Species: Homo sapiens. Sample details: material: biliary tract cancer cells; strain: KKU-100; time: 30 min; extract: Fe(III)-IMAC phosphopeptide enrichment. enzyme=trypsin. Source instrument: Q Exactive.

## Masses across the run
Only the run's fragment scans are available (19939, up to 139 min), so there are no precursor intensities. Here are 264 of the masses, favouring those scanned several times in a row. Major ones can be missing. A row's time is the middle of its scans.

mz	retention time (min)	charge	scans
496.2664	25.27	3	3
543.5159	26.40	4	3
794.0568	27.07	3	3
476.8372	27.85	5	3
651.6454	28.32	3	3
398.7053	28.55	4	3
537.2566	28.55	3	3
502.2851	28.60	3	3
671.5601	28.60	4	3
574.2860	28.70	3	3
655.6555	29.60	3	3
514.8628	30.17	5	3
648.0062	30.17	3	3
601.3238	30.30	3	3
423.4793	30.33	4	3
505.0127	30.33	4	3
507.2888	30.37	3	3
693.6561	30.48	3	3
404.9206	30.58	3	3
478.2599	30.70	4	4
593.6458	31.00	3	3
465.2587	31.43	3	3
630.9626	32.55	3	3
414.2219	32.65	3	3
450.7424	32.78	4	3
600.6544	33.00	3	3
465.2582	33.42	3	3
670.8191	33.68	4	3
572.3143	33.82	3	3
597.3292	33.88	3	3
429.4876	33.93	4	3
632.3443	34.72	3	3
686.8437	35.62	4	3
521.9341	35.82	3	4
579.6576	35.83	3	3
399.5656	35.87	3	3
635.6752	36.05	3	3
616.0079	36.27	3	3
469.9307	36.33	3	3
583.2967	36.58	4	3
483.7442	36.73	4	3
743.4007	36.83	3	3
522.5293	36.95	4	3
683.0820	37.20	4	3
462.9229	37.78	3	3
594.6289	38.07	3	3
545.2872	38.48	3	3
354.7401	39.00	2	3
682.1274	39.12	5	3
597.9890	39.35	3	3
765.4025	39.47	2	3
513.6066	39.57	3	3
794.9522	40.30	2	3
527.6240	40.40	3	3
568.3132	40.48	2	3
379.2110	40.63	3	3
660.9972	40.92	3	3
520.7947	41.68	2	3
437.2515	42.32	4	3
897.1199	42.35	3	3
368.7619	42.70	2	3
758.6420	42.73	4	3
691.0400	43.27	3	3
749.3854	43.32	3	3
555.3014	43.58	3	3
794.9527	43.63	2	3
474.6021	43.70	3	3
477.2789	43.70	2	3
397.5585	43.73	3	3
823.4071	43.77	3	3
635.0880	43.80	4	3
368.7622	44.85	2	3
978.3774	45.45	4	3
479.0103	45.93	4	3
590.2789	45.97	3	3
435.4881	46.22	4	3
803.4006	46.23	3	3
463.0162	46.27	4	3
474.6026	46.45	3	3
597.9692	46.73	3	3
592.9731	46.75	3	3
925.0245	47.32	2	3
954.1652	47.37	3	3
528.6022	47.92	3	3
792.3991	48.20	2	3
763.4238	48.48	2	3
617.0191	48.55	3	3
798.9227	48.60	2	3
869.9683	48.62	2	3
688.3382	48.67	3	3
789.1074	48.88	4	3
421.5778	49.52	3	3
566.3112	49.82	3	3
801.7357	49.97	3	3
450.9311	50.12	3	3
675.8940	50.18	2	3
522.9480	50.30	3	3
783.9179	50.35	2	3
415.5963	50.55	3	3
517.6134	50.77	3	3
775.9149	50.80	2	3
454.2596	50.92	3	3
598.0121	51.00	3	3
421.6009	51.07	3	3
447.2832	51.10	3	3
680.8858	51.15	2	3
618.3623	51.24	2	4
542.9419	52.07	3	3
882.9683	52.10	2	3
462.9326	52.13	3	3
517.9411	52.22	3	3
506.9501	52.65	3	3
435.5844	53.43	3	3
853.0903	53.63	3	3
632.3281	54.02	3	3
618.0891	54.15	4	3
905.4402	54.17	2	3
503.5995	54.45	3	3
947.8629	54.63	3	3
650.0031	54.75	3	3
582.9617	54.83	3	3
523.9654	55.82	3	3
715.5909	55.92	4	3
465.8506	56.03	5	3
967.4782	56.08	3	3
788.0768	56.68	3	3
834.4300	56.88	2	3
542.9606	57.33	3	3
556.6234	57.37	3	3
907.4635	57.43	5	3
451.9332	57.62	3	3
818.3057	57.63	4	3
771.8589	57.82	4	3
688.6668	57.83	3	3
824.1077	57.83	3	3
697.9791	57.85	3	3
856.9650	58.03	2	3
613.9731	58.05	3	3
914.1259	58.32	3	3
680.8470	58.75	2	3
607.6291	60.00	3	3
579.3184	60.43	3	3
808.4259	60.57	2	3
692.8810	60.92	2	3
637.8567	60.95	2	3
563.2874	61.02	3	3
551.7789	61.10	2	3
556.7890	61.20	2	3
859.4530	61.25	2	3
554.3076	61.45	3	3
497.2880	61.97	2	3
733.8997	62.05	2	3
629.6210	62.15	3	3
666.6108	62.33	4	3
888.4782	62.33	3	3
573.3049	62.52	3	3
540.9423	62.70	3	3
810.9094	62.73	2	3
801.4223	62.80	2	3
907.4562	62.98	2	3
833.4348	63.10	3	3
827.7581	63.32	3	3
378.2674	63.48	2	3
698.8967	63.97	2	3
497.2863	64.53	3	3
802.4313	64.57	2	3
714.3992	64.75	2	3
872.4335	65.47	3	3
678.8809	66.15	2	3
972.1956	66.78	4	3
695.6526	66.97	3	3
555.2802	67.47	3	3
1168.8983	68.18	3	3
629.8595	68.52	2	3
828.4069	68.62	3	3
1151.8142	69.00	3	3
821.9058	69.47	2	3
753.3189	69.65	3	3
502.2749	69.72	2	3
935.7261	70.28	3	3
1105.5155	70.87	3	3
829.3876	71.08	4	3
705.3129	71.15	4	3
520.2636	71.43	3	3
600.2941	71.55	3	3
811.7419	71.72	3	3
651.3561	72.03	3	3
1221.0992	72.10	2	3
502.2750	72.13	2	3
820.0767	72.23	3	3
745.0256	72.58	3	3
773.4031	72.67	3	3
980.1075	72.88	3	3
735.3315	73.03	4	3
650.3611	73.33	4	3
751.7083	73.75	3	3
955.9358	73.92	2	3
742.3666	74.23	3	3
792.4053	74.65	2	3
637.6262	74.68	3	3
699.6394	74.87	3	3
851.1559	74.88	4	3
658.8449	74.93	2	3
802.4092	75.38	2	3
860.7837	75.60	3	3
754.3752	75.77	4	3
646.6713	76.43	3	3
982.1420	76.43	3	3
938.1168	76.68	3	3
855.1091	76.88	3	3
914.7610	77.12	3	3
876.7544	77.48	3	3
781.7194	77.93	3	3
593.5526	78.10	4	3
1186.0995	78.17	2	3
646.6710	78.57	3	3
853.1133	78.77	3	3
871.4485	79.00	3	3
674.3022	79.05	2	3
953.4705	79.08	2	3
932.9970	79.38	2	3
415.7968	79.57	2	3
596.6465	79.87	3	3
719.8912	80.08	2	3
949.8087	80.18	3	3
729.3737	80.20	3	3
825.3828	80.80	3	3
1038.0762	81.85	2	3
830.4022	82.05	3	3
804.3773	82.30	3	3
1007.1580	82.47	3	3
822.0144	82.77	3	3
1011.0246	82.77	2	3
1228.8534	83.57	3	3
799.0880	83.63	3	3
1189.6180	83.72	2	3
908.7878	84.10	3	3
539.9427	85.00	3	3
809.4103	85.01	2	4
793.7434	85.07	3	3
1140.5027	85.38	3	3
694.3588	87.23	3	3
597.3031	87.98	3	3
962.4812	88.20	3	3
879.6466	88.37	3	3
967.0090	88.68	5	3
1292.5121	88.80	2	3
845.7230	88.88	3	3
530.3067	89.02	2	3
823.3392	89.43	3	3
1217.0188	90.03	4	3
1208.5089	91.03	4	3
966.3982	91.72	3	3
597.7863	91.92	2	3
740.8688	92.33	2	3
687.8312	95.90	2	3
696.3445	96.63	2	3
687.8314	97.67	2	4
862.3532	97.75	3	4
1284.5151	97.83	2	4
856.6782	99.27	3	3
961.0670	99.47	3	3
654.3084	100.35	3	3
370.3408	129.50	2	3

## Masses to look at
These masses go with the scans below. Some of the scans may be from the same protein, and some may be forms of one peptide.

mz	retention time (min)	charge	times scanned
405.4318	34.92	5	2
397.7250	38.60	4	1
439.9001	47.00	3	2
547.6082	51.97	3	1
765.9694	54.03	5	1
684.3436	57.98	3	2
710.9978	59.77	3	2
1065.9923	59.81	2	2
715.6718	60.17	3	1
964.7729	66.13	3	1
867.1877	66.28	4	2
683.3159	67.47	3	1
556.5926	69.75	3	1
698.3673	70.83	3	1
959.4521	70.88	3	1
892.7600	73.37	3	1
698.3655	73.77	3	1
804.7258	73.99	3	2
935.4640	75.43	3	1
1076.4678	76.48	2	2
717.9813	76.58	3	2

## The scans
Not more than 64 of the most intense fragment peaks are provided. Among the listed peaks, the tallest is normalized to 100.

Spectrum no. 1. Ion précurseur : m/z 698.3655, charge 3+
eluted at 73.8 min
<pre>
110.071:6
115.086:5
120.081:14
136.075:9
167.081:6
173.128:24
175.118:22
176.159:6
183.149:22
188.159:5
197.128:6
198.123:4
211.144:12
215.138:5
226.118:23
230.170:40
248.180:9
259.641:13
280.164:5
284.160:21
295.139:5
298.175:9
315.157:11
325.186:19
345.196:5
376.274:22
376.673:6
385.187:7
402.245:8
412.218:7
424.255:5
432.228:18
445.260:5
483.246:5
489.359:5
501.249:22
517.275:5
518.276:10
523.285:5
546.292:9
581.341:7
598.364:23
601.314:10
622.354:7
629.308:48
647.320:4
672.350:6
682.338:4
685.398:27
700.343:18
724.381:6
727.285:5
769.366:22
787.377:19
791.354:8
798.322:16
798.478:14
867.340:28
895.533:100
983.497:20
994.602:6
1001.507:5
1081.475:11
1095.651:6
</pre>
Putative IDs:
1. (tmt)-SDS(ph)QASLTVPLSPQVVR | 98%
Peak assignments:
| m/z | ion |
|---|---|
| 175.12 | y1 |
| 598.36 | y5 |
| 685.40 | y6 |
| 798.48 | y7 |
| 895.53 | y8 |
| 994.60 | y9 |
| 1095.65 | y10 |
| 432.23 | b2 |
| 727.29 | b4 |
| 798.32 | b5 |
| 581.34 | y5-NH3 |
| 501.25 | b3-H3PO4 |
| 629.31 | b4-H3PO4 |
| 700.34 | b5-H3PO4 |
| 787.38 | b6-H3PO4 |
| 867.34 | b6-H2O |
| 1001.51 | b8-H3PO4 |
| 1081.48 | b8-H2O |
| 183.15 | internal PL-CO |
| 197.13 | internal VP |
| 198.12 | internal PQ-CO |
| 211.14 | internal PL |
| 215.14 | internal LT |
| 226.12 | internal PQ |
| 280.16 | internal TVP-H2O |
| 298.18 | internal TVP |
| 325.19 | internal PQV |
| 412.22 | internal SPQV |
| 424.26 | internal PQVV |
| 523.29 | internal PLSPQ |
| 622.35 | internal PLSPQV |
| 230.17 | intact tag |

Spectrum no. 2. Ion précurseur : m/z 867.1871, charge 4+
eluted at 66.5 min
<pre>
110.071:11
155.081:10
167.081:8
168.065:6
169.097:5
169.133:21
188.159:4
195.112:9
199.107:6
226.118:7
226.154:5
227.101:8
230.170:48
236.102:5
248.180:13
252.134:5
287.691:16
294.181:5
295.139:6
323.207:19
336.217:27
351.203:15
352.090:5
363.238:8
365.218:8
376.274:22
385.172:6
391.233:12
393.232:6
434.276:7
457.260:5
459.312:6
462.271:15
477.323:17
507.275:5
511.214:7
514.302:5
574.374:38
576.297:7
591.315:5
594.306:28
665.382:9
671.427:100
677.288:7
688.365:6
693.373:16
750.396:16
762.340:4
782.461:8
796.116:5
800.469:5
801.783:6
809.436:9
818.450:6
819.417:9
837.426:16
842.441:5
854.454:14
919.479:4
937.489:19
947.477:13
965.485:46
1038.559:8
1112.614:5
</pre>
Putative IDs:
1. (tmt)-YGGSVGSQPPPVAPEPGPVPSS(ph)PSQEPPTK(tmt) | 75%
2. (tmt)-YGGSVGSQPPPVAPEPGPVPS(ph)SPSQEPPTK(tmt) | 10%
The peaks do not settle the modification site.
Peak assignments under the best match:
| m/z | ion |
|---|---|
| 376.27 | y1 |
| 477.32 | y2 |
| 574.37 | y3 |
| 287.69 | y3++ |
| 671.43 | y4 |
| 336.22 | y4++ |
| 800.47 | y5 |
| 1112.61 | y8 |
| 393.23 | b1 |
| 507.28 | b3 |
| 594.31 | b4 |
| 693.37 | b5 |
| 750.40 | b6 |
| 837.43 | b7 |
| 965.49 | b8 |
| 459.31 | y2-H2O |
| 782.46 | y5-H2O |
| 591.32 | y9-H3PO4++ |
| 576.30 | b4-H2O |
| 819.42 | b7-H2O |
| 947.48 | b8-H2O |
| 665.38 | a5 |
| 809.44 | a7 |
| 937.49 | a8 |
| 155.08 | internal PG |
| 169.10 | internal AP |
| 195.11 | internal PP |
| 199.11 | internal PT |
| 226.12 | internal QP |
| 227.10 | internal PE |
| 252.13 | internal PGP |
| 294.18 | internal PPV |
| 351.20 | internal PGPV |
| 352.09 | internal PSS(ph) |
| 365.22 | internal PPVA |
| 391.23 | internal PPPV |
| 462.27 | internal PPPVA |
| 230.17 | intact tag |

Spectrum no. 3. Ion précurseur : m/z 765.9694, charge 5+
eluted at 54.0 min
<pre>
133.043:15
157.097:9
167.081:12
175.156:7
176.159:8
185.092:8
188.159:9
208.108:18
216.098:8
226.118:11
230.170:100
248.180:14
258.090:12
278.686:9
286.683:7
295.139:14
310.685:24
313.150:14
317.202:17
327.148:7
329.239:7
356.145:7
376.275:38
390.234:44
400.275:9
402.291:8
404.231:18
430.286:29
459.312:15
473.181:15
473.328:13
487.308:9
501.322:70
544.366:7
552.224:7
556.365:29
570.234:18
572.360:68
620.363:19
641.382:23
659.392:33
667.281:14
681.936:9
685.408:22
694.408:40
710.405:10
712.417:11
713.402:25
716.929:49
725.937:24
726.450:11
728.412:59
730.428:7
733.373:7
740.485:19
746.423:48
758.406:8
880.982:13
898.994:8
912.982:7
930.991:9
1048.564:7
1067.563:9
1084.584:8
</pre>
Putative IDs:
1. (tmt)-SLAASSPPPC(cam)S(ph)QPSQC(cam)PEEK(tmt)PQESSPM(ox)K(tmt) with an M+1 precursor | 30%
2. (tmt)-SLAASSPPPC(cam)SQPS(ph)QC(cam)PEEK(tmt)PQESSPM(ox)K(tmt) with an M+1 precursor | 25%
3. (tmt)-SLAASSPPPC(cam)SQPSQC(cam)PEEK(tmt)PQESS(ph)PM(ox)K(tmt) with an M+1 precursor | 20%
4. (tmt)-SLAASSPPPC(cam)SQPSQC(cam)PEEK(tmt)PQES(ph)SPM(ox)K(tmt) with an M+1 precursor | 5%
The peaks do not settle the modification site.
Peak assignments under the best match:
| m/z | ion |
|---|---|
| 376.28 | y1 |
| 620.36 | y3 |
| 310.69 | y3++ |
| 930.99 | y12++ |
| 317.20 | b1 |
| 430.29 | b2 |
| 501.32 | b3 |
| 572.36 | b4 |
| 659.39 | b5 |
| 746.42 | b6 |
| 459.31 | y2-CH4SO |
| 556.37 | y3-CH4SO |
| 278.69 | y3-CH4SO++ |
| 730.43 | y5-CH4SO |
| 1084.58 | y8-CH4SO |
| 898.99 | y12-CH4SO++ |
| 641.38 | b5-H2O |
| 728.41 | b6-H2O |
| 402.29 | a2 |
| 473.33 | a3 |
| 544.37 | a4 |
| 295.14 | internal QPS-H2O |
| 313.15 | internal QPS |
| 356.15 | internal PEE |
| 473.18 | internal PSQC(cam) |
| 570.23 | internal PSQC(cam)P |
| 712.42 | internal EK(tmt)PQ |
| 713.40 | internal PEEK(tmt) |
| 133.04 | imm(C(cam)) |
| 230.17 | intact tag |

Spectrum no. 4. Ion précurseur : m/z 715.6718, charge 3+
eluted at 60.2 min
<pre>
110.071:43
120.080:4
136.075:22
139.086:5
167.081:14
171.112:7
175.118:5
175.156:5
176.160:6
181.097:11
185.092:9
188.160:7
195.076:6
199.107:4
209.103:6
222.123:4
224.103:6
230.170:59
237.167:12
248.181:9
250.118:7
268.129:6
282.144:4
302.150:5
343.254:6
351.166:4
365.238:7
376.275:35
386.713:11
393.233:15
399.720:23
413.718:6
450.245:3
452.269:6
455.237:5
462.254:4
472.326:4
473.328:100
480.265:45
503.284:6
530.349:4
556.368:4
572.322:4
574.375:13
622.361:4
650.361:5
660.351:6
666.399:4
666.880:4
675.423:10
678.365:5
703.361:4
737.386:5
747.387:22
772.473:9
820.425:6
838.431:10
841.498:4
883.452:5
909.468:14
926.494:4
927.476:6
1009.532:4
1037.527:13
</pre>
Putative IDs:
1. (tmt)-YSPTS(ph)PTYS(ph)PTTPK(tmt) | 80%
2. (tmt)-YSPTS(ph)PT(ph)YSPTTPK(tmt) | 5%
3. (tmt)-YSPTSPT(ph)YS(ph)PTTPK(tmt) | 5%
The peaks do not settle the modification site.
Peak assignments under the best match:
| m/z | ion |
|---|---|
| 376.28 | y1 |
| 473.33 | y2 |
| 237.17 | y2++ |
| 574.38 | y3 |
| 675.42 | y4 |
| 772.47 | y5 |
| 393.23 | b1 |
| 480.27 | b2 |
| 678.37 | b4 |
| 556.37 | y3-H2O |
| 841.50 | y6-H3PO4 |
| 462.25 | b2-H2O |
| 660.35 | b4-H2O |
| 747.39 | b5-H3PO4 |
| 365.24 | a1 |
| 452.27 | a2 |
| 167.08 | internal SP-H2O |
| 171.11 | internal PT-CO |
| 181.10 | internal PT-H2O |
| 185.09 | internal SP |
| 199.11 | internal PT |
| 136.08 | imm(Y) |
| 230.17 | intact tag |

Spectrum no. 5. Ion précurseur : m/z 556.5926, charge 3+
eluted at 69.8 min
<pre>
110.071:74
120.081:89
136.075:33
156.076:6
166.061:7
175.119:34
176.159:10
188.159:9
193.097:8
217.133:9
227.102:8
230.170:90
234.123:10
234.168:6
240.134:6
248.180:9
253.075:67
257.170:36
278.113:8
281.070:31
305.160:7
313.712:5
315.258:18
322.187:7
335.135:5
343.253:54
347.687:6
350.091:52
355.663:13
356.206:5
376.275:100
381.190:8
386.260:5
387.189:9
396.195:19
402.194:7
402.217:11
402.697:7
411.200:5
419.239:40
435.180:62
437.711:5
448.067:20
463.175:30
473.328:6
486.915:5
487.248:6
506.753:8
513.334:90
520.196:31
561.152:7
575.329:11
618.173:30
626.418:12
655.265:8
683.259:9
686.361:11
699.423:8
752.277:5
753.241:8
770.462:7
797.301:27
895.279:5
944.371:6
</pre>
Putative IDs: unidentified

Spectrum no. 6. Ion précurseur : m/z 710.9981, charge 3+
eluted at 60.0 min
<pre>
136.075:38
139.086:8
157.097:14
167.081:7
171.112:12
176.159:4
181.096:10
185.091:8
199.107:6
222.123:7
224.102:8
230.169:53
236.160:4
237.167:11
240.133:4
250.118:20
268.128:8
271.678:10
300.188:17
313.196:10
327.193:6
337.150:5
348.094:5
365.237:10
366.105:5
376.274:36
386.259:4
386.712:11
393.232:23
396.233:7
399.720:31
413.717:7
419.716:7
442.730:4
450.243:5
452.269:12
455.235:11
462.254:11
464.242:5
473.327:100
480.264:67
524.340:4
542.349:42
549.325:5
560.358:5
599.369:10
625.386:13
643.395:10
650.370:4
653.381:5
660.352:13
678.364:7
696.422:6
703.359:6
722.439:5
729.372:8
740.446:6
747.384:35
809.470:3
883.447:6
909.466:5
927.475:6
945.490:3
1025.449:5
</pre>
Putative IDs:
1. (tmt)-YSPTS(ph)PTYSPTS(ph)PK(tmt) | 75%
2. (tmt)-YSPTS(ph)PTYSPT(ph)SPK(tmt) | 10%
3. (tmt)-YSPTSPTYS(ph)PTS(ph)PK(tmt) | 5%
The peaks do not settle the modification site.
Peak assignments under the best match:
| m/z | ion |
|---|---|
| 376.27 | y1 |
| 473.33 | y2 |
| 237.17 | y2++ |
| 419.72 | y5++ |
| 393.23 | b1 |
| 480.26 | b2 |
| 678.36 | b4 |
| 542.35 | y3-H3PO4 |
| 271.68 | y3-H3PO4++ |
| 643.40 | y4-H3PO4 |
| 740.45 | y5-H3PO4 |
| 462.25 | b2-H2O |
| 660.35 | b4-H2O |
| 747.38 | b5-H3PO4 |
| 945.49 | b7-H3PO4 |
| 1025.45 | b7-H2O |
| 365.24 | a1 |
| 452.27 | a2 |
| 549.33 | a3 |
| 650.37 | a4 |
| 157.10 | internal SP-CO |
| 167.08 | internal SP-H2O |
| 171.11 | internal PT-CO |
| 181.10 | internal PT-H2O |
| 185.09 | internal SP |
| 199.11 | internal PT |
| 348.09 | internal PTS(ph)-H2O |
| 366.11 | internal PTS(ph) |
| 136.08 | imm(Y) |
| 230.17 | intact tag |

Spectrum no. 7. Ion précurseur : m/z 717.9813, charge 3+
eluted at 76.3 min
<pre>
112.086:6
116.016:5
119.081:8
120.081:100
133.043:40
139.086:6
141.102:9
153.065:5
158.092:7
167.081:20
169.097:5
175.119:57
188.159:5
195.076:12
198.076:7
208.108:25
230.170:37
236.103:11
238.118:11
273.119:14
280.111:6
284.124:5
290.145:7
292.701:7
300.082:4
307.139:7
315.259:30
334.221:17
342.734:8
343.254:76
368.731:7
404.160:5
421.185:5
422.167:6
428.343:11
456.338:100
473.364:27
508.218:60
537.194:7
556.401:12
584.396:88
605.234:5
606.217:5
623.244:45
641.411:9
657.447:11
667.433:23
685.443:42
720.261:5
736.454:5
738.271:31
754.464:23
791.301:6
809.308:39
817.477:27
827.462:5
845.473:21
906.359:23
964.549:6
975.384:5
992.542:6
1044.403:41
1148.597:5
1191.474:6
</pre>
Putative IDs:
1. (tmt)-LLQTC(cam)FSS(ph)PADDSMDR | 85%
2. (tmt)-LLQTC(cam)FS(ph)SPADDSMDR | 15%
The peaks do not settle the modification site.
Peak assignments under the best match:
| m/z | ion |
|---|---|
| 175.12 | y1 |
| 290.15 | y2 |
| 421.19 | y3 |
| 508.22 | y4 |
| 623.24 | y5 |
| 738.27 | y6 |
| 809.31 | y7 |
| 906.36 | y8 |
| 343.25 | b1 |
| 456.34 | b2 |
| 584.40 | b3 |
| 685.44 | b4 |
| 845.47 | b5 |
| 992.54 | b6 |
| 158.09 | y1-NH3 |
| 273.12 | y2-NH3 |
| 404.16 | y3-NH3 |
| 605.23 | y5-H2O |
| 606.22 | y5-NH3 |
| 720.26 | y6-H2O |
| 791.30 | y7-H2O |
| 975.38 | y9-H3PO4 |
| 667.43 | b4-H2O |
| 827.46 | b5-H2O |
| 1148.60 | b8-H3PO4 |
| 315.26 | a1 |
| 428.34 | a2 |
| 556.40 | a3 |
| 657.45 | a4 |
| 817.48 | a5 |
| 964.55 | a6 |
| 141.10 | internal PA-CO |
| 169.10 | internal PA |
| 284.12 | internal PAD |
| 112.09 | imm(R-NH3) |
| 120.08 | imm(F) |
| 133.04 | imm(C(cam)) |
| 230.17 | intact tag |

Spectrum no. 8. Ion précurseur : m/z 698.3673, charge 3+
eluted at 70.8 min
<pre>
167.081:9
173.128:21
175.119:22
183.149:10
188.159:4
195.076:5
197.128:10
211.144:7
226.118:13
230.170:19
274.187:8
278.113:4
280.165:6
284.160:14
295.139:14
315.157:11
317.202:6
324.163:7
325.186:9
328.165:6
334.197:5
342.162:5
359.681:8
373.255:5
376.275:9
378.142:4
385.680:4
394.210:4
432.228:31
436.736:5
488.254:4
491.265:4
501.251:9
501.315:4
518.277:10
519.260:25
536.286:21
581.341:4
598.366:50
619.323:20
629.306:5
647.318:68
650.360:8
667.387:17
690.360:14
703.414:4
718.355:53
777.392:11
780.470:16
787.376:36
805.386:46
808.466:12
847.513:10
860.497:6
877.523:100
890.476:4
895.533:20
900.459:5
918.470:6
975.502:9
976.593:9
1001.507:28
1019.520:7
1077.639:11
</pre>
Same precursor as scan 1, but 3 min earlier. A modification may sit on another residue here, which would move the fragments between the two sites. Recurring here: scan 1's b2, y1 and y5.
Putative IDs:
1. (tmt)-SDSQASLTVPLS(ph)PQVVR | 99%
Peak assignments:
| m/z | ion |
|---|---|
| 175.12 | y1 |
| 274.19 | y2 |
| 373.26 | y3 |
| 501.32 | y4 |
| 598.37 | y5 |
| 975.50 | y8 |
| 488.25 | y8++ |
| 317.20 | b1 |
| 432.23 | b2 |
| 519.26 | b3 |
| 647.32 | b4 |
| 718.36 | b5 |
| 805.39 | b6 |
| 918.47 | b7 |
| 1019.52 | b8 |
| 581.34 | y5-NH3 |
| 667.39 | y6-H3PO4 |
| 334.20 | y6-H3PO4++ |
| 780.47 | y7-H3PO4 |
| 877.52 | y8-H3PO4 |
| 976.59 | y9-H3PO4 |
| 1077.64 | y10-H3PO4 |
| 501.25 | b3-H2O |
| 629.31 | b4-H2O |
| 787.38 | b6-H2O |
| 900.46 | b7-H2O |
| 1001.51 | b8-H2O |
| 491.27 | a3 |
| 619.32 | a4 |
| 690.36 | a5 |
| 777.39 | a6 |
| 890.48 | a7 |
| 183.15 | internal PL-CO |
| 197.13 | internal VP |
| 211.14 | internal PL |
| 226.12 | internal PQ |
| 325.19 | internal PQV |
| 378.14 | internal PLS(ph) |
| 230.17 | intact tag |

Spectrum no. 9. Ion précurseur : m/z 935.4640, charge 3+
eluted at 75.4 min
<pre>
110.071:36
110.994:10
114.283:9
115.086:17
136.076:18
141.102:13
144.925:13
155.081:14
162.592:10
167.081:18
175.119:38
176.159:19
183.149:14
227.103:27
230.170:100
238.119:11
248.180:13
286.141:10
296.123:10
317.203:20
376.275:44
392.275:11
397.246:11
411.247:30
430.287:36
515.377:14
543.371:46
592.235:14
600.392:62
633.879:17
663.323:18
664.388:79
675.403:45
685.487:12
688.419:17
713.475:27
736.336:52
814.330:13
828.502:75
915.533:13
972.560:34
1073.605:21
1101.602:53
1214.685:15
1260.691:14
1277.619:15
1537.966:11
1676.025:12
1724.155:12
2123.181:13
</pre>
Putative IDs:
1. (tmt)-SLLGLDSGELQSGPESSSS(ph)PGVHVR | 65%
2. (tmt)-SLLGLDSGELQSGPESSS(ph)SPGVHVR | 10%
3. (tmt)-SLLGLDSGELQSGPESS(ph)SSPGVHVR | 10%
4. (tmt)-SLLGLDSGELQSGPES(ph)SSSPGVHVR | 10%
The peaks do not settle the modification site.
Peak assignments under the best match:
| m/z | ion |
|---|---|
| 175.12 | y1 |
| 411.25 | y3 |
| 664.39 | y6 |
| 317.20 | b1 |
| 430.29 | b2 |
| 543.37 | b3 |
| 600.39 | b4 |
| 713.48 | b5 |
| 828.50 | b6 |
| 915.53 | b7 |
| 972.56 | b8 |
| 1101.60 | b9 |
| 1214.69 | b10 |
| 1277.62 | y13-H3PO4 |
| 515.38 | a3 |
| 685.49 | a5 |
| 1073.61 | a9 |
| 155.08 | internal GP |
| 227.10 | internal PE |
| 286.14 | internal GLD |
| 110.07 | imm(H) |
| 230.17 | intact tag |

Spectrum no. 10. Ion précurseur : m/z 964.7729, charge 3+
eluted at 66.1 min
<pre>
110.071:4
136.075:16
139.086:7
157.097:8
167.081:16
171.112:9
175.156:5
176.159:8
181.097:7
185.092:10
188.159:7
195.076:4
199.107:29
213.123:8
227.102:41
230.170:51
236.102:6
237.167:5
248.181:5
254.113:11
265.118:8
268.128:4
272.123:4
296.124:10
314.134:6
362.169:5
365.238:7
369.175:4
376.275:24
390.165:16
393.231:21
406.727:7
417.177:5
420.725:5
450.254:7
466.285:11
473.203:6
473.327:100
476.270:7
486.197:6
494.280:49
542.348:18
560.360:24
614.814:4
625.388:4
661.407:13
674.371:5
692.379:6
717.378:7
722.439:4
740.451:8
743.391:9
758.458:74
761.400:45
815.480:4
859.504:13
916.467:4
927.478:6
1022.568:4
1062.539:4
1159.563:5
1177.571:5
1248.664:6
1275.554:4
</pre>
Putative IDs:
1. (tmt)-YTPTS(ph)PSYS(ph)PSSPEYTPTSPK(tmt) | 50%
2. (tmt)-YTPTS(ph)PSYSPSS(ph)PEYTPTSPK(tmt) | 15%
3. (tmt)-YTPTS(ph)PS(ph)YSPSSPEYTPTSPK(tmt) | 15%
4. (tmt)-YTPTS(ph)PSY(ph)SPSSPEYTPTSPK(tmt) | 10%
The peaks do not settle the modification site.
Peak assignments under the best match:
| m/z | ion |
|---|---|
| 376.28 | y1 |
| 473.33 | y2 |
| 237.17 | y2++ |
| 560.36 | y3 |
| 661.41 | y4 |
| 758.46 | y5 |
| 859.50 | y6 |
| 1022.57 | y7 |
| 1248.66 | y9 |
| 393.23 | b1 |
| 494.28 | b2 |
| 692.38 | b4 |
| 542.35 | y3-H2O |
| 740.45 | y5-H2O |
| 476.27 | b2-H2O |
| 674.37 | b4-H2O |
| 761.40 | b5-H3PO4 |
| 1275.55 | b9-H3PO4 |
| 365.24 | a1 |
| 466.29 | a2 |
| 157.10 | internal PS-CO |
| 167.08 | internal PS-H2O |
| 171.11 | internal TP-CO |
| 181.10 | internal TP-H2O |
| 185.09 | internal PS |
| 199.11 | internal TP |
| 227.10 | internal PE |
| 254.11 | internal PSS-H2O |
| 265.12 | internal YT |
| 272.12 | internal PSS |
| 296.12 | internal SPE-H2O |
| 314.13 | internal SPE |
| 362.17 | internal YTP |
| 369.18 | internal PSSP |
| 390.17 | internal PEY |
| 136.08 | imm(Y) |
| 230.17 | intact tag |

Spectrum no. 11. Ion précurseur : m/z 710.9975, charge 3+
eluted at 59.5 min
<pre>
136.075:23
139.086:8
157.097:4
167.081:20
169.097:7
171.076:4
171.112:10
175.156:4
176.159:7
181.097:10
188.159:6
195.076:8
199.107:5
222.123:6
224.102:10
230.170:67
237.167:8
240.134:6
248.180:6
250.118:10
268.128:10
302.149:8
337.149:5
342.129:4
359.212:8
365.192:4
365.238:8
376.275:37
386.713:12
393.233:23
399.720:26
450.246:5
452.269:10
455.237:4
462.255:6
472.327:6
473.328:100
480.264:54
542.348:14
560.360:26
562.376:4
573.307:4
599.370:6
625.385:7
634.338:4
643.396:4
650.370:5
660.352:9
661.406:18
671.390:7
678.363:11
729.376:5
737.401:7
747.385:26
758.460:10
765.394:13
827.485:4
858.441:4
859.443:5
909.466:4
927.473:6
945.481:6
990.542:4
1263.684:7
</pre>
Putative IDs:
1. (tmt)-YSPTSPT(ph)YS(ph)PTSPK(tmt) | 75%
2. (tmt)-YSPTS(ph)PTYS(ph)PTSPK(tmt) | 15%
The peaks do not settle the modification site.
Peak assignments under the best match:
| m/z | ion |
|---|---|
| 376.28 | y1 |
| 473.33 | y2 |
| 237.17 | y2++ |
| 560.36 | y3 |
| 661.41 | y4 |
| 758.46 | y5 |
| 393.23 | b1 |
| 480.26 | b2 |
| 678.36 | b4 |
| 765.39 | b5 |
| 542.35 | y3-H2O |
| 643.40 | y4-H2O |
| 827.49 | y6-H3PO4 |
| 990.54 | y7-H3PO4 |
| 462.26 | b2-H2O |
| 660.35 | b4-H2O |
| 747.39 | b5-H2O |
| 945.48 | b7-H3PO4 |
| 365.24 | a1 |
| 452.27 | a2 |
| 650.37 | a4 |
| 737.40 | a5 |
| 171.11 | internal PT-CO |
| 181.10 | internal PT-H2O |
| 199.11 | internal PT |
| 136.08 | imm(Y) |
| 230.17 | intact tag |

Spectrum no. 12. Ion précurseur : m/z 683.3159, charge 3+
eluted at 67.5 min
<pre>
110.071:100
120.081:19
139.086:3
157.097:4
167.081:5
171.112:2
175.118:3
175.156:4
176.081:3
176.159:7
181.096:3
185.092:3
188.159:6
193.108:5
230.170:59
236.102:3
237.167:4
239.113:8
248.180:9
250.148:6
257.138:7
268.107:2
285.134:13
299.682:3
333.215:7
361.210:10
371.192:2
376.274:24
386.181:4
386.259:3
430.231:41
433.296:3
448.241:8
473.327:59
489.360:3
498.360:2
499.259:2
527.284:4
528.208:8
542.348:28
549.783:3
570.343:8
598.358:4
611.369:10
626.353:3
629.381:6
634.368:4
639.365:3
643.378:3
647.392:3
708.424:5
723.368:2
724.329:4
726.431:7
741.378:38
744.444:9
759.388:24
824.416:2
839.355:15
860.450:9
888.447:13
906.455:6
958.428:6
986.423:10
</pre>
Putative IDs:
1. (tmt)-MS(ph)PVDFHT(ph)PSSPK(tmt) | 70%
2. (tmt)-MS(ph)PVDFHTPSS(ph)PK(tmt) | 25%
The peaks do not settle the modification site.
Peak assignments under the best match:
| m/z | ion |
|---|---|
| 376.27 | y1 |
| 473.33 | y2 |
| 237.17 | y2++ |
| 647.39 | y4 |
| 744.44 | y5 |
| 361.21 | b1 |
| 528.21 | b2 |
| 724.33 | b4 |
| 839.36 | b5 |
| 986.42 | b6 |
| 542.35 | y3-H2O |
| 629.38 | y4-H2O |
| 726.43 | y5-H2O |
| 430.23 | b2-H3PO4 |
| 527.28 | b3-H3PO4 |
| 626.35 | b4-H3PO4 |
| 741.38 | b5-H3PO4 |
| 888.45 | b6-H3PO4 |
| 333.22 | a1 |
| 958.43 | a6 |
| 157.10 | internal PS-CO |
| 167.08 | internal PS-H2O |
| 185.09 | internal PS |
| 257.14 | internal FH-CO |
| 285.13 | internal FH |
| 110.07 | imm(H) |
| 120.08 | imm(F) |
| 230.17 | intact tag |

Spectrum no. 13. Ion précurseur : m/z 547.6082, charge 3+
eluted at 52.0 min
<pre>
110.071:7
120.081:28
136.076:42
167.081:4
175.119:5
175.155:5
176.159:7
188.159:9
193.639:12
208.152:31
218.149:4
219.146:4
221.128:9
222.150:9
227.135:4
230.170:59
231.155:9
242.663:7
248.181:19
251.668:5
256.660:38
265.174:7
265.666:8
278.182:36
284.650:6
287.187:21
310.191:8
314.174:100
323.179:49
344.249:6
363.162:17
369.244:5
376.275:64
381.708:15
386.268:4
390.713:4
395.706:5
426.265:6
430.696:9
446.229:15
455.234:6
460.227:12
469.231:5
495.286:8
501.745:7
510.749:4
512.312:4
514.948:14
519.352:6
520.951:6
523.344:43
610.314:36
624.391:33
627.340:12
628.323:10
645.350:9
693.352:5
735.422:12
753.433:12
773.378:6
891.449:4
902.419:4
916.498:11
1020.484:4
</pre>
Putative IDs:
1. (tmt)-RGS(ph)DYETFK(tmt) | 99%
Peak assignments:
| m/z | ion |
|---|---|
| 376.28 | y1 |
| 523.34 | y2 |
| 624.39 | y3 |
| 753.43 | y4 |
| 916.50 | y5 |
| 386.27 | b1 |
| 193.64 | b1++ |
| 222.15 | b2++ |
| 363.16 | b4++ |
| 735.42 | y4-H2O |
| 426.27 | b2-NH3 |
| 512.31 | b3-H3PO4 |
| 256.66 | b3-H3PO4++ |
| 627.34 | b4-H3PO4 |
| 314.17 | b4-H3PO4++ |
| 395.71 | b5-H3PO4++ |
| 460.23 | b6-H3PO4++ |
| 510.75 | b7-H3PO4++ |
| 514.95 | precursor-H3PO4+++ |
| 120.08 | imm(F) |
| 136.08 | imm(Y) |
| 230.17 | intact tag |

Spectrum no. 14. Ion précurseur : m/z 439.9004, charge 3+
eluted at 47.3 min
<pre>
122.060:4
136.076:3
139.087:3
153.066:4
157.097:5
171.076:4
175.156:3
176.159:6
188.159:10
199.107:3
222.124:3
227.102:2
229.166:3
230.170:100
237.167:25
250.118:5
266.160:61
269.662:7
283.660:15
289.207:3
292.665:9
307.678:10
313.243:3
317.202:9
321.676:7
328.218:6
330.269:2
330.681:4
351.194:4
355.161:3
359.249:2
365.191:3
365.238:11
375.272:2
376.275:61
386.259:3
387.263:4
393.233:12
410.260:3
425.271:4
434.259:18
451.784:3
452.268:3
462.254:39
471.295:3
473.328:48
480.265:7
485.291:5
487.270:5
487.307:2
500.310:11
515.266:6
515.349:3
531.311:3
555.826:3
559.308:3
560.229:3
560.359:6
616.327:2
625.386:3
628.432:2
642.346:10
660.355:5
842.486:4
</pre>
Putative IDs:
1. (tmt)-YS(ph)PTSPK(tmt) | 85%
2. (tmt)-YSPT(ph)SPK(tmt) | 10%
The peaks do not settle the modification site.
Peak assignments under the best match:
| m/z | ion |
|---|---|
| 376.28 | y1 |
| 473.33 | y2 |
| 237.17 | y2++ |
| 560.36 | y3 |
| 393.23 | b1 |
| 560.23 | b2 |
| 359.25 | y1-NH3 |
| 462.25 | b2-H3PO4 |
| 559.31 | b3-H3PO4 |
| 660.36 | b4-H3PO4 |
| 365.24 | a1 |
| 136.08 | imm(Y) |
| 230.17 | intact tag |

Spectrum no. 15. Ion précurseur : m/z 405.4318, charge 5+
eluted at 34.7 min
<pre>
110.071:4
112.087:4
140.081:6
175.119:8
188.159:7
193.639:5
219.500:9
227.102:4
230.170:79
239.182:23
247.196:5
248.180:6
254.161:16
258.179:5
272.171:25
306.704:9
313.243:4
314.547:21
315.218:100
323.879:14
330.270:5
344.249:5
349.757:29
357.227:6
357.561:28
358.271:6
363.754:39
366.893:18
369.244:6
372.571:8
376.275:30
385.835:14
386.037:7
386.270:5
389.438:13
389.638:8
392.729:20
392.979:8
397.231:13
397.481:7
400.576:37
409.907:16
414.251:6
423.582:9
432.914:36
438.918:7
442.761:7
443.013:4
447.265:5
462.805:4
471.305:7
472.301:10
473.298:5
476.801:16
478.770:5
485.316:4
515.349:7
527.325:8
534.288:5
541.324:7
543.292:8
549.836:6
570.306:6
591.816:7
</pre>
Putative IDs:
1. (tmt)-RK(tmt)PEEES(ph)PRK(tmt) | 99%
Peak assignments:
| m/z | ion |
|---|---|
| 376.28 | y1 |
| 315.22 | y3++ |
| 386.27 | b1 |
| 193.64 | b1++ |
| 485.32 | b4++ |
| 323.88 | b4+++ |
| 549.84 | b5++ |
| 366.89 | b5+++ |
| 409.91 | b6+++ |
| 515.35 | y2-NH3 |
| 258.18 | y2-NH3++ |
| 306.70 | y3-NH3++ |
| 414.25 | y5-H3PO4++ |
| 478.77 | y6-H3PO4++ |
| 543.29 | y7-H3PO4++ |
| 591.82 | y8-H3PO4++ |
| 363.75 | b2-NH3++ |
| 476.80 | b4-NH3++ |
| 541.32 | b5-NH3++ |
| 385.84 | precursor-H3PO4^5 |
| 112.09 | imm(R-NH3) |
| 230.17 | intact tag |
| 386.04 | precursor-H3PO4^5 M+1 |

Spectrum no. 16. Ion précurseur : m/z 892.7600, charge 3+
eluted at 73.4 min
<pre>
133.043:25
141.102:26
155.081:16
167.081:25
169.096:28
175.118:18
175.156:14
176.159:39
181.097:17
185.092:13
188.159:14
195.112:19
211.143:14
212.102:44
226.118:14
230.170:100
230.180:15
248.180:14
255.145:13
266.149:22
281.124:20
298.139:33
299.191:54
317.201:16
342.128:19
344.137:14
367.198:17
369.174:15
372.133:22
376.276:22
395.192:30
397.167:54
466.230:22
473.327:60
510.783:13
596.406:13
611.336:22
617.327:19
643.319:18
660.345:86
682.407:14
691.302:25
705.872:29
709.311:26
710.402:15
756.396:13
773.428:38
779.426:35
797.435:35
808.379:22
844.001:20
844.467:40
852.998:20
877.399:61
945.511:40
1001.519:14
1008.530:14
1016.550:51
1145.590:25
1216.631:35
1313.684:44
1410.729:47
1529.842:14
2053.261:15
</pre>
Putative IDs:
1. (tmt)-S(ph)PTNVSPNC(cam)PPAEATALPFSGPR | 98%
Peak assignments:
| m/z | ion |
|---|---|
| 175.12 | y1 |
| 660.35 | y6 |
| 773.43 | y7 |
| 844.47 | y8 |
| 945.51 | y9 |
| 1016.55 | y10 |
| 1145.59 | y11 |
| 1216.63 | y12 |
| 1313.68 | y13 |
| 1410.73 | y14 |
| 705.87 | y14++ |
| 397.17 | b1 |
| 709.31 | b4 |
| 808.38 | b5 |
| 255.15 | y2-NH3 |
| 643.32 | y6-NH3 |
| 756.40 | y7-NH3 |
| 611.34 | b4-H3PO4 |
| 691.30 | b4-H2O |
| 710.40 | b5-H3PO4 |
| 797.44 | b6-H3PO4 |
| 877.40 | b6-H2O |
| 1008.53 | b8-H3PO4 |
| 369.17 | a1 |
| 466.23 | a2 |
| 141.10 | internal PA-CO |
| 155.08 | internal GP |
| 167.08 | internal SP-H2O |
| 169.10 | internal PA |
| 185.09 | internal SP |
| 195.11 | internal PP |
| 211.14 | internal LP |
| 212.10 | internal PN |
| 266.15 | internal PPA |
| 298.14 | internal PAE |
| 372.13 | internal PNC(cam) |
| 395.19 | internal PPAE |
| 133.04 | imm(C(cam)) |
| 230.17 | intact tag |

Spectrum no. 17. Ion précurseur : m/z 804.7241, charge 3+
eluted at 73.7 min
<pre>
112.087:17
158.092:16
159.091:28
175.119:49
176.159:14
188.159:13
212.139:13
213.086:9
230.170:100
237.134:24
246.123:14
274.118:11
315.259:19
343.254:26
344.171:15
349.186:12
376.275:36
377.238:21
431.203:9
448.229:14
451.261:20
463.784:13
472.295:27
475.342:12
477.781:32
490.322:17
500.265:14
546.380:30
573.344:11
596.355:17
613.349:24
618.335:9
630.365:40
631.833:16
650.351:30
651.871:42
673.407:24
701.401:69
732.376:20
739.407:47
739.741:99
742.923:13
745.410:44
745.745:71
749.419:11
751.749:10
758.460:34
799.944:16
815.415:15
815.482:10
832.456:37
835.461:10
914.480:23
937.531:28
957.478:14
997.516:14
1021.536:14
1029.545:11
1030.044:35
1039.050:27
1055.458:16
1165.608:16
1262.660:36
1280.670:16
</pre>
Putative IDs:
1. (tmt)-LETGAPRPPAT(ph)VT(ph)NAVSWR | 99%
Peak assignments:
| m/z | ion |
|---|---|
| 175.12 | y1 |
| 448.23 | y3 |
| 618.34 | y5 |
| 732.38 | y6 |
| 343.25 | b1 |
| 472.30 | b2 |
| 573.34 | b3 |
| 630.37 | b4 |
| 701.40 | b5 |
| 477.78 | b7++ |
| 158.09 | y1-NH3 |
| 344.17 | y2-NH3 |
| 431.20 | y3-NH3 |
| 815.42 | y7-H3PO4 |
| 914.48 | y8-H3PO4 |
| 937.53 | b7-NH3 |
| 651.87 | b11-H3PO4++ |
| 315.26 | a1 |
| 673.41 | a5 |
| 112.09 | imm(R-NH3) |
| 159.09 | imm(W) |
| 230.17 | intact tag |

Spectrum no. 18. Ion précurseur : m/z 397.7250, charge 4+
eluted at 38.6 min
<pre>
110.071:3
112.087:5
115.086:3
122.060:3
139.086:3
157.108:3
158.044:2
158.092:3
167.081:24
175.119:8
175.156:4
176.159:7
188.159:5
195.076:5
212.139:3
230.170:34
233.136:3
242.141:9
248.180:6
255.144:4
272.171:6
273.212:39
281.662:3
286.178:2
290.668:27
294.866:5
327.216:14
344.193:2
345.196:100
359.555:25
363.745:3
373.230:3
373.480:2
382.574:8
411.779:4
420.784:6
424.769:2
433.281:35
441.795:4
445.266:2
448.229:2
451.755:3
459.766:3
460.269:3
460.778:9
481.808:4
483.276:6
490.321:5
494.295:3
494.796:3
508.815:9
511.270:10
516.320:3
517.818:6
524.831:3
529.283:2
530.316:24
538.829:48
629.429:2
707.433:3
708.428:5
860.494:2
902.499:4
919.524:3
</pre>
Putative IDs:
1. (tmt)-DPS(ph)PPRK(tmt)PR | 99%
Peak assignments:
| m/z | ion |
|---|---|
| 175.12 | y1 |
| 272.17 | y2 |
| 629.43 | y3 |
| 441.80 | y5++ |
| 294.87 | y5+++ |
| 490.32 | y6++ |
| 327.22 | y6+++ |
| 345.20 | b1 |
| 157.11 | y1-H2O |
| 158.09 | y1-NH3 |
| 255.14 | y2-NH3 |
| 433.28 | y5-NH3++ |
| 481.81 | y6-NH3++ |
| 524.83 | y7-H3PO4++ |
| 511.27 | b3-H3PO4 |
| 373.23 | precursor-H3PO4++++ |
| 112.09 | imm(R-NH3) |
| 230.17 | intact tag |
| 373.48 | precursor-H3PO4++++ M+1 |

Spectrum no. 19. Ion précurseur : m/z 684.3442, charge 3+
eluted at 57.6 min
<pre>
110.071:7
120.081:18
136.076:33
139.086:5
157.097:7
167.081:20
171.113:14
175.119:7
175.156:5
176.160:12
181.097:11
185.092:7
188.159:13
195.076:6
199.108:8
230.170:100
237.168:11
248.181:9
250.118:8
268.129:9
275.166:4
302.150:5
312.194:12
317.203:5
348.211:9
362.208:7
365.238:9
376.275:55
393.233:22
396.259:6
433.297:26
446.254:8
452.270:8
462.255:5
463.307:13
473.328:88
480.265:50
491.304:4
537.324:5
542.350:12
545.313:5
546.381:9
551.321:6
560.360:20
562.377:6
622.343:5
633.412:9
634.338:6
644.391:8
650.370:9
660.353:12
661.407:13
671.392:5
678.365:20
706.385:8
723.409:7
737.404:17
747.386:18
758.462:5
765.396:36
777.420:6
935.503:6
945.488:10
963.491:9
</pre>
Against scan 14, the neutral mass is about 733.33 Da heavier. The peaks in common include that scan's b1, y1, y2, y2++ and y3.
Putative IDs:
1. (tmt)-YSPTSPTYS(ph)PTSPK(tmt) | 95%
Peak assignments:
| m/z | ion |
|---|---|
| 376.28 | y1 |
| 473.33 | y2 |
| 237.17 | y2++ |
| 560.36 | y3 |
| 661.41 | y4 |
| 758.46 | y5 |
| 393.23 | b1 |
| 480.27 | b2 |
| 678.37 | b4 |
| 765.40 | b5 |
| 963.49 | b7 |
| 542.35 | y3-H2O |
| 462.26 | b2-H2O |
| 660.35 | b4-H2O |
| 747.39 | b5-H2O |
| 945.49 | b7-H2O |
| 365.24 | a1 |
| 452.27 | a2 |
| 650.37 | a4 |
| 737.40 | a5 |
| 935.50 | a7 |
| 157.10 | internal SP-CO |
| 167.08 | internal SP-H2O |
| 171.11 | internal PT-CO |
| 181.10 | internal PT-H2O |
| 185.09 | internal SP |
| 199.11 | internal PT |
| 136.08 | imm(Y) |
| 230.17 | intact tag |

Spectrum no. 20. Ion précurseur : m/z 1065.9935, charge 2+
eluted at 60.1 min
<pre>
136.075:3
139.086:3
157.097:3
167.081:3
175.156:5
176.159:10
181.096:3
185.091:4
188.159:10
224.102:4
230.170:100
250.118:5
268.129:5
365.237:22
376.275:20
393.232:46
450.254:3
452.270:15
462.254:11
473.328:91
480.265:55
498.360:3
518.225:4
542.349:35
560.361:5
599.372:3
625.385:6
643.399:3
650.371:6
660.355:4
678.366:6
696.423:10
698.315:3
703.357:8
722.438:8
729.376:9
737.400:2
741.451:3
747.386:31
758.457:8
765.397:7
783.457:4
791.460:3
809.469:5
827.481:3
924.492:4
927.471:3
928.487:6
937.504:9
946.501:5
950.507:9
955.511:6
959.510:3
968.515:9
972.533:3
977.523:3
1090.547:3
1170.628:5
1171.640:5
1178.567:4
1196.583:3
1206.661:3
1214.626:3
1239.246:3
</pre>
Putative IDs:
1. (tmt)-YSPTSPT(ph)YS(ph)PTSPK(tmt) | 45%
2. (tmt)-YSPTS(ph)PTYS(ph)PTSPK(tmt) | 25%
3. (tmt)-YSPTSPTY(ph)S(ph)PTSPK(tmt) | 20%
The peaks do not settle the modification site.
Peak assignments under the best match:
| m/z | ion |
|---|---|
| 376.28 | y1 |
| 473.33 | y2 |
| 560.36 | y3 |
| 758.46 | y5 |
| 393.23 | b1 |
| 480.27 | b2 |
| 678.37 | b4 |
| 765.40 | b5 |
| 542.35 | y3-H2O |
| 643.40 | y4-H2O |
| 827.48 | y6-H3PO4 |
| 462.25 | b2-H2O |
| 660.36 | b4-H2O |
| 747.39 | b5-H2O |
| 365.24 | a1 |
| 452.27 | a2 |
| 650.37 | a4 |
| 737.40 | a5 |
| 157.10 | internal SP-CO |
| 167.08 | internal SP-H2O |
| 185.09 | internal SP |
| 136.08 | imm(Y) |
| 230.17 | intact tag |

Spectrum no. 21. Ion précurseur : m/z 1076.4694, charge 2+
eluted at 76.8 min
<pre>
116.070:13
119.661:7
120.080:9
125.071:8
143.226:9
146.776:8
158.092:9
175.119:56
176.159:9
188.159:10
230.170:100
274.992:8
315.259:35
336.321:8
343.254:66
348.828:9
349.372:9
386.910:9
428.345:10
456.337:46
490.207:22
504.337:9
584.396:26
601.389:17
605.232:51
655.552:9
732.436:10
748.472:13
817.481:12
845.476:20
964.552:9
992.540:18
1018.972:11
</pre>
The same neutral mass as scan 7, at another charge and at about the same time. A modification may sit on another residue here, which would move the fragments between the two sites. Recurring here: that scan's b1, b2, b3, b5, b6 and y1.
Putative IDs:
1. (tmt)-LLQTC(cam)FSSPADDS(ph)MDR | 99%
Peak assignments:
| m/z | ion |
|---|---|
| 175.12 | y1 |
| 343.25 | b1 |
| 456.34 | b2 |
| 584.40 | b3 |
| 845.48 | b5 |
| 992.54 | b6 |
| 158.09 | y1-NH3 |
| 490.21 | y4-H3PO4 |
| 605.23 | y5-H3PO4 |
| 315.26 | a1 |
| 428.35 | a2 |
| 817.48 | a5 |
| 964.55 | a6 |
| 120.08 | imm(F) |
| 230.17 | intact tag |

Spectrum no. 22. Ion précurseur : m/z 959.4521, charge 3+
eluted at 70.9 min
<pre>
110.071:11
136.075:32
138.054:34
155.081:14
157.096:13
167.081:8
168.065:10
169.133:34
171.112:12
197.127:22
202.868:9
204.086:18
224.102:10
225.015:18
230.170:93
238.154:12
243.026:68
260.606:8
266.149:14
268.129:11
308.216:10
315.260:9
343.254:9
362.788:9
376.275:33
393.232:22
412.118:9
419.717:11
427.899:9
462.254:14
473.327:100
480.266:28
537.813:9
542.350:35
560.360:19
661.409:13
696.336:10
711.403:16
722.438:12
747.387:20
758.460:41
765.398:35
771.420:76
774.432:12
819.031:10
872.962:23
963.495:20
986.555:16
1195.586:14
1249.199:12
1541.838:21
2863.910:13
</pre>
Putative IDs:
1. (tmt)-YSPTSPTYS(ph)PTS(ph)PVYTPTSPK(tmt) | 35%
2. (tmt)-YSPTSPTYS(ph)PTSPVYT(ph)PTSPK(tmt) | 35%
3. (tmt)-YSPTSPTYSPTS(ph)PVYT(ph)PTSPK(tmt) | 10%
4. (tmt)-YSPTSPTYS(ph)PT(ph)SPVYTPTSPK(tmt) | 5%
The peaks do not settle the modification site.
Peak assignments under the best match:
| m/z | ion |
|---|---|
| 376.28 | y1 |
| 473.33 | y2 |
| 560.36 | y3 |
| 661.41 | y4 |
| 758.46 | y5 |
| 393.23 | b1 |
| 480.27 | b2 |
| 765.40 | b5 |
| 963.50 | b7 |
| 542.35 | y3-H2O |
| 462.25 | b2-H2O |
| 747.39 | b5-H2O |
| 1195.59 | b9-H3PO4 |
| 136.08 | imm(Y) |
| 230.17 | intact tag |

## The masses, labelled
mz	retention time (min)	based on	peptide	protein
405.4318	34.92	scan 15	(tmt)-RK(tmt)PEEES(ph)PRK(tmt)	NASP
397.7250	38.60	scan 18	(tmt)-DPS(ph)PPRK(tmt)PR	NOM1
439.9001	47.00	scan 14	(tmt)-YS(ph)PTSPK(tmt) (site uncertain)	POLR2A
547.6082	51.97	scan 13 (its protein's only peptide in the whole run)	(tmt)-RGS(ph)DYETFK(tmt)	RETSAT (rests on one peptide)
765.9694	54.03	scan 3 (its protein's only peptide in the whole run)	(tmt)-SLAASSPPPC(cam)S(ph)QPSQC(cam)PEEK(tmt)PQESSPM(ox)K(tmt) with an M+1 precursor (site uncertain)	TSEN54 (rests on one peptide)
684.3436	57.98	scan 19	(tmt)-YSPTSPTYS(ph)PTSPK(tmt)	POLR2A
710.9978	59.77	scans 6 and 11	(tmt)-YSPTSPT(ph)YS(ph)PTSPK(tmt) (site uncertain)	POLR2A
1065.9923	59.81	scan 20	(tmt)-YSPTSPT(ph)YS(ph)PTSPK(tmt) (site uncertain)	POLR2A
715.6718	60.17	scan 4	(tmt)-YSPTS(ph)PTYS(ph)PTTPK(tmt) (site uncertain)	POLR2A
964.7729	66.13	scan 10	(tmt)-YTPTS(ph)PSYS(ph)PSSPEYTPTSPK(tmt) (site uncertain)	POLR2A
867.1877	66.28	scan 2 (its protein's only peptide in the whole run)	(tmt)-YGGSVGSQPPPVAPEPGPVPSS(ph)PSQEPPTK(tmt) (site uncertain)	UBXN1 (rests on one peptide)
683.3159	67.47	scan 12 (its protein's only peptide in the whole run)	(tmt)-MS(ph)PVDFHT(ph)PSSPK(tmt) (site uncertain)	NRG1 (rests on one peptide)
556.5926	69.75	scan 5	unlabelled	-
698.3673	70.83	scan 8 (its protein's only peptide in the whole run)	(tmt)-SDSQASLTVPLS(ph)PQVVR	SMCR8 (rests on one peptide)
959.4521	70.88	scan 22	(tmt)-YSPTSPTYS(ph)PTS(ph)PVYTPTSPK(tmt) (site uncertain)	POLR2A
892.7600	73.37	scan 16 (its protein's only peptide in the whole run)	(tmt)-S(ph)PTNVSPNC(cam)PPAEATALPFSGPR	CEP68 (rests on one peptide)
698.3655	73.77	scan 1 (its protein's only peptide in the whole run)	(tmt)-SDS(ph)QASLTVPLSPQVVR	SMCR8 (rests on one peptide)
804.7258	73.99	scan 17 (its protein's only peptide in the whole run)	(tmt)-LETGAPRPPAT(ph)VT(ph)NAVSWR	AP1M1 (rests on one peptide)
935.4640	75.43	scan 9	(tmt)-SLLGLDSGELQSGPESSSS(ph)PGVHVR (site uncertain)	TSC2
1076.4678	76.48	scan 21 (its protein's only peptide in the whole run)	(tmt)-LLQTC(cam)FSSPADDS(ph)MDR	HSPBP1 (rests on one peptide)
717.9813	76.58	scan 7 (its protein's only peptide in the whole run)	(tmt)-LLQTC(cam)FSS(ph)PADDSMDR (site uncertain)	HSPBP1 (rests on one peptide)

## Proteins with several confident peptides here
- Scans 4, 6, 10, 11, 14, 19, 20 and 22: 5 peptides of DNA-directed RNA polymerase II subunit RPB1 (POLR2A, P24928). These scans cover residues 1839-1866 and 1874-1922 of its 1970 residues.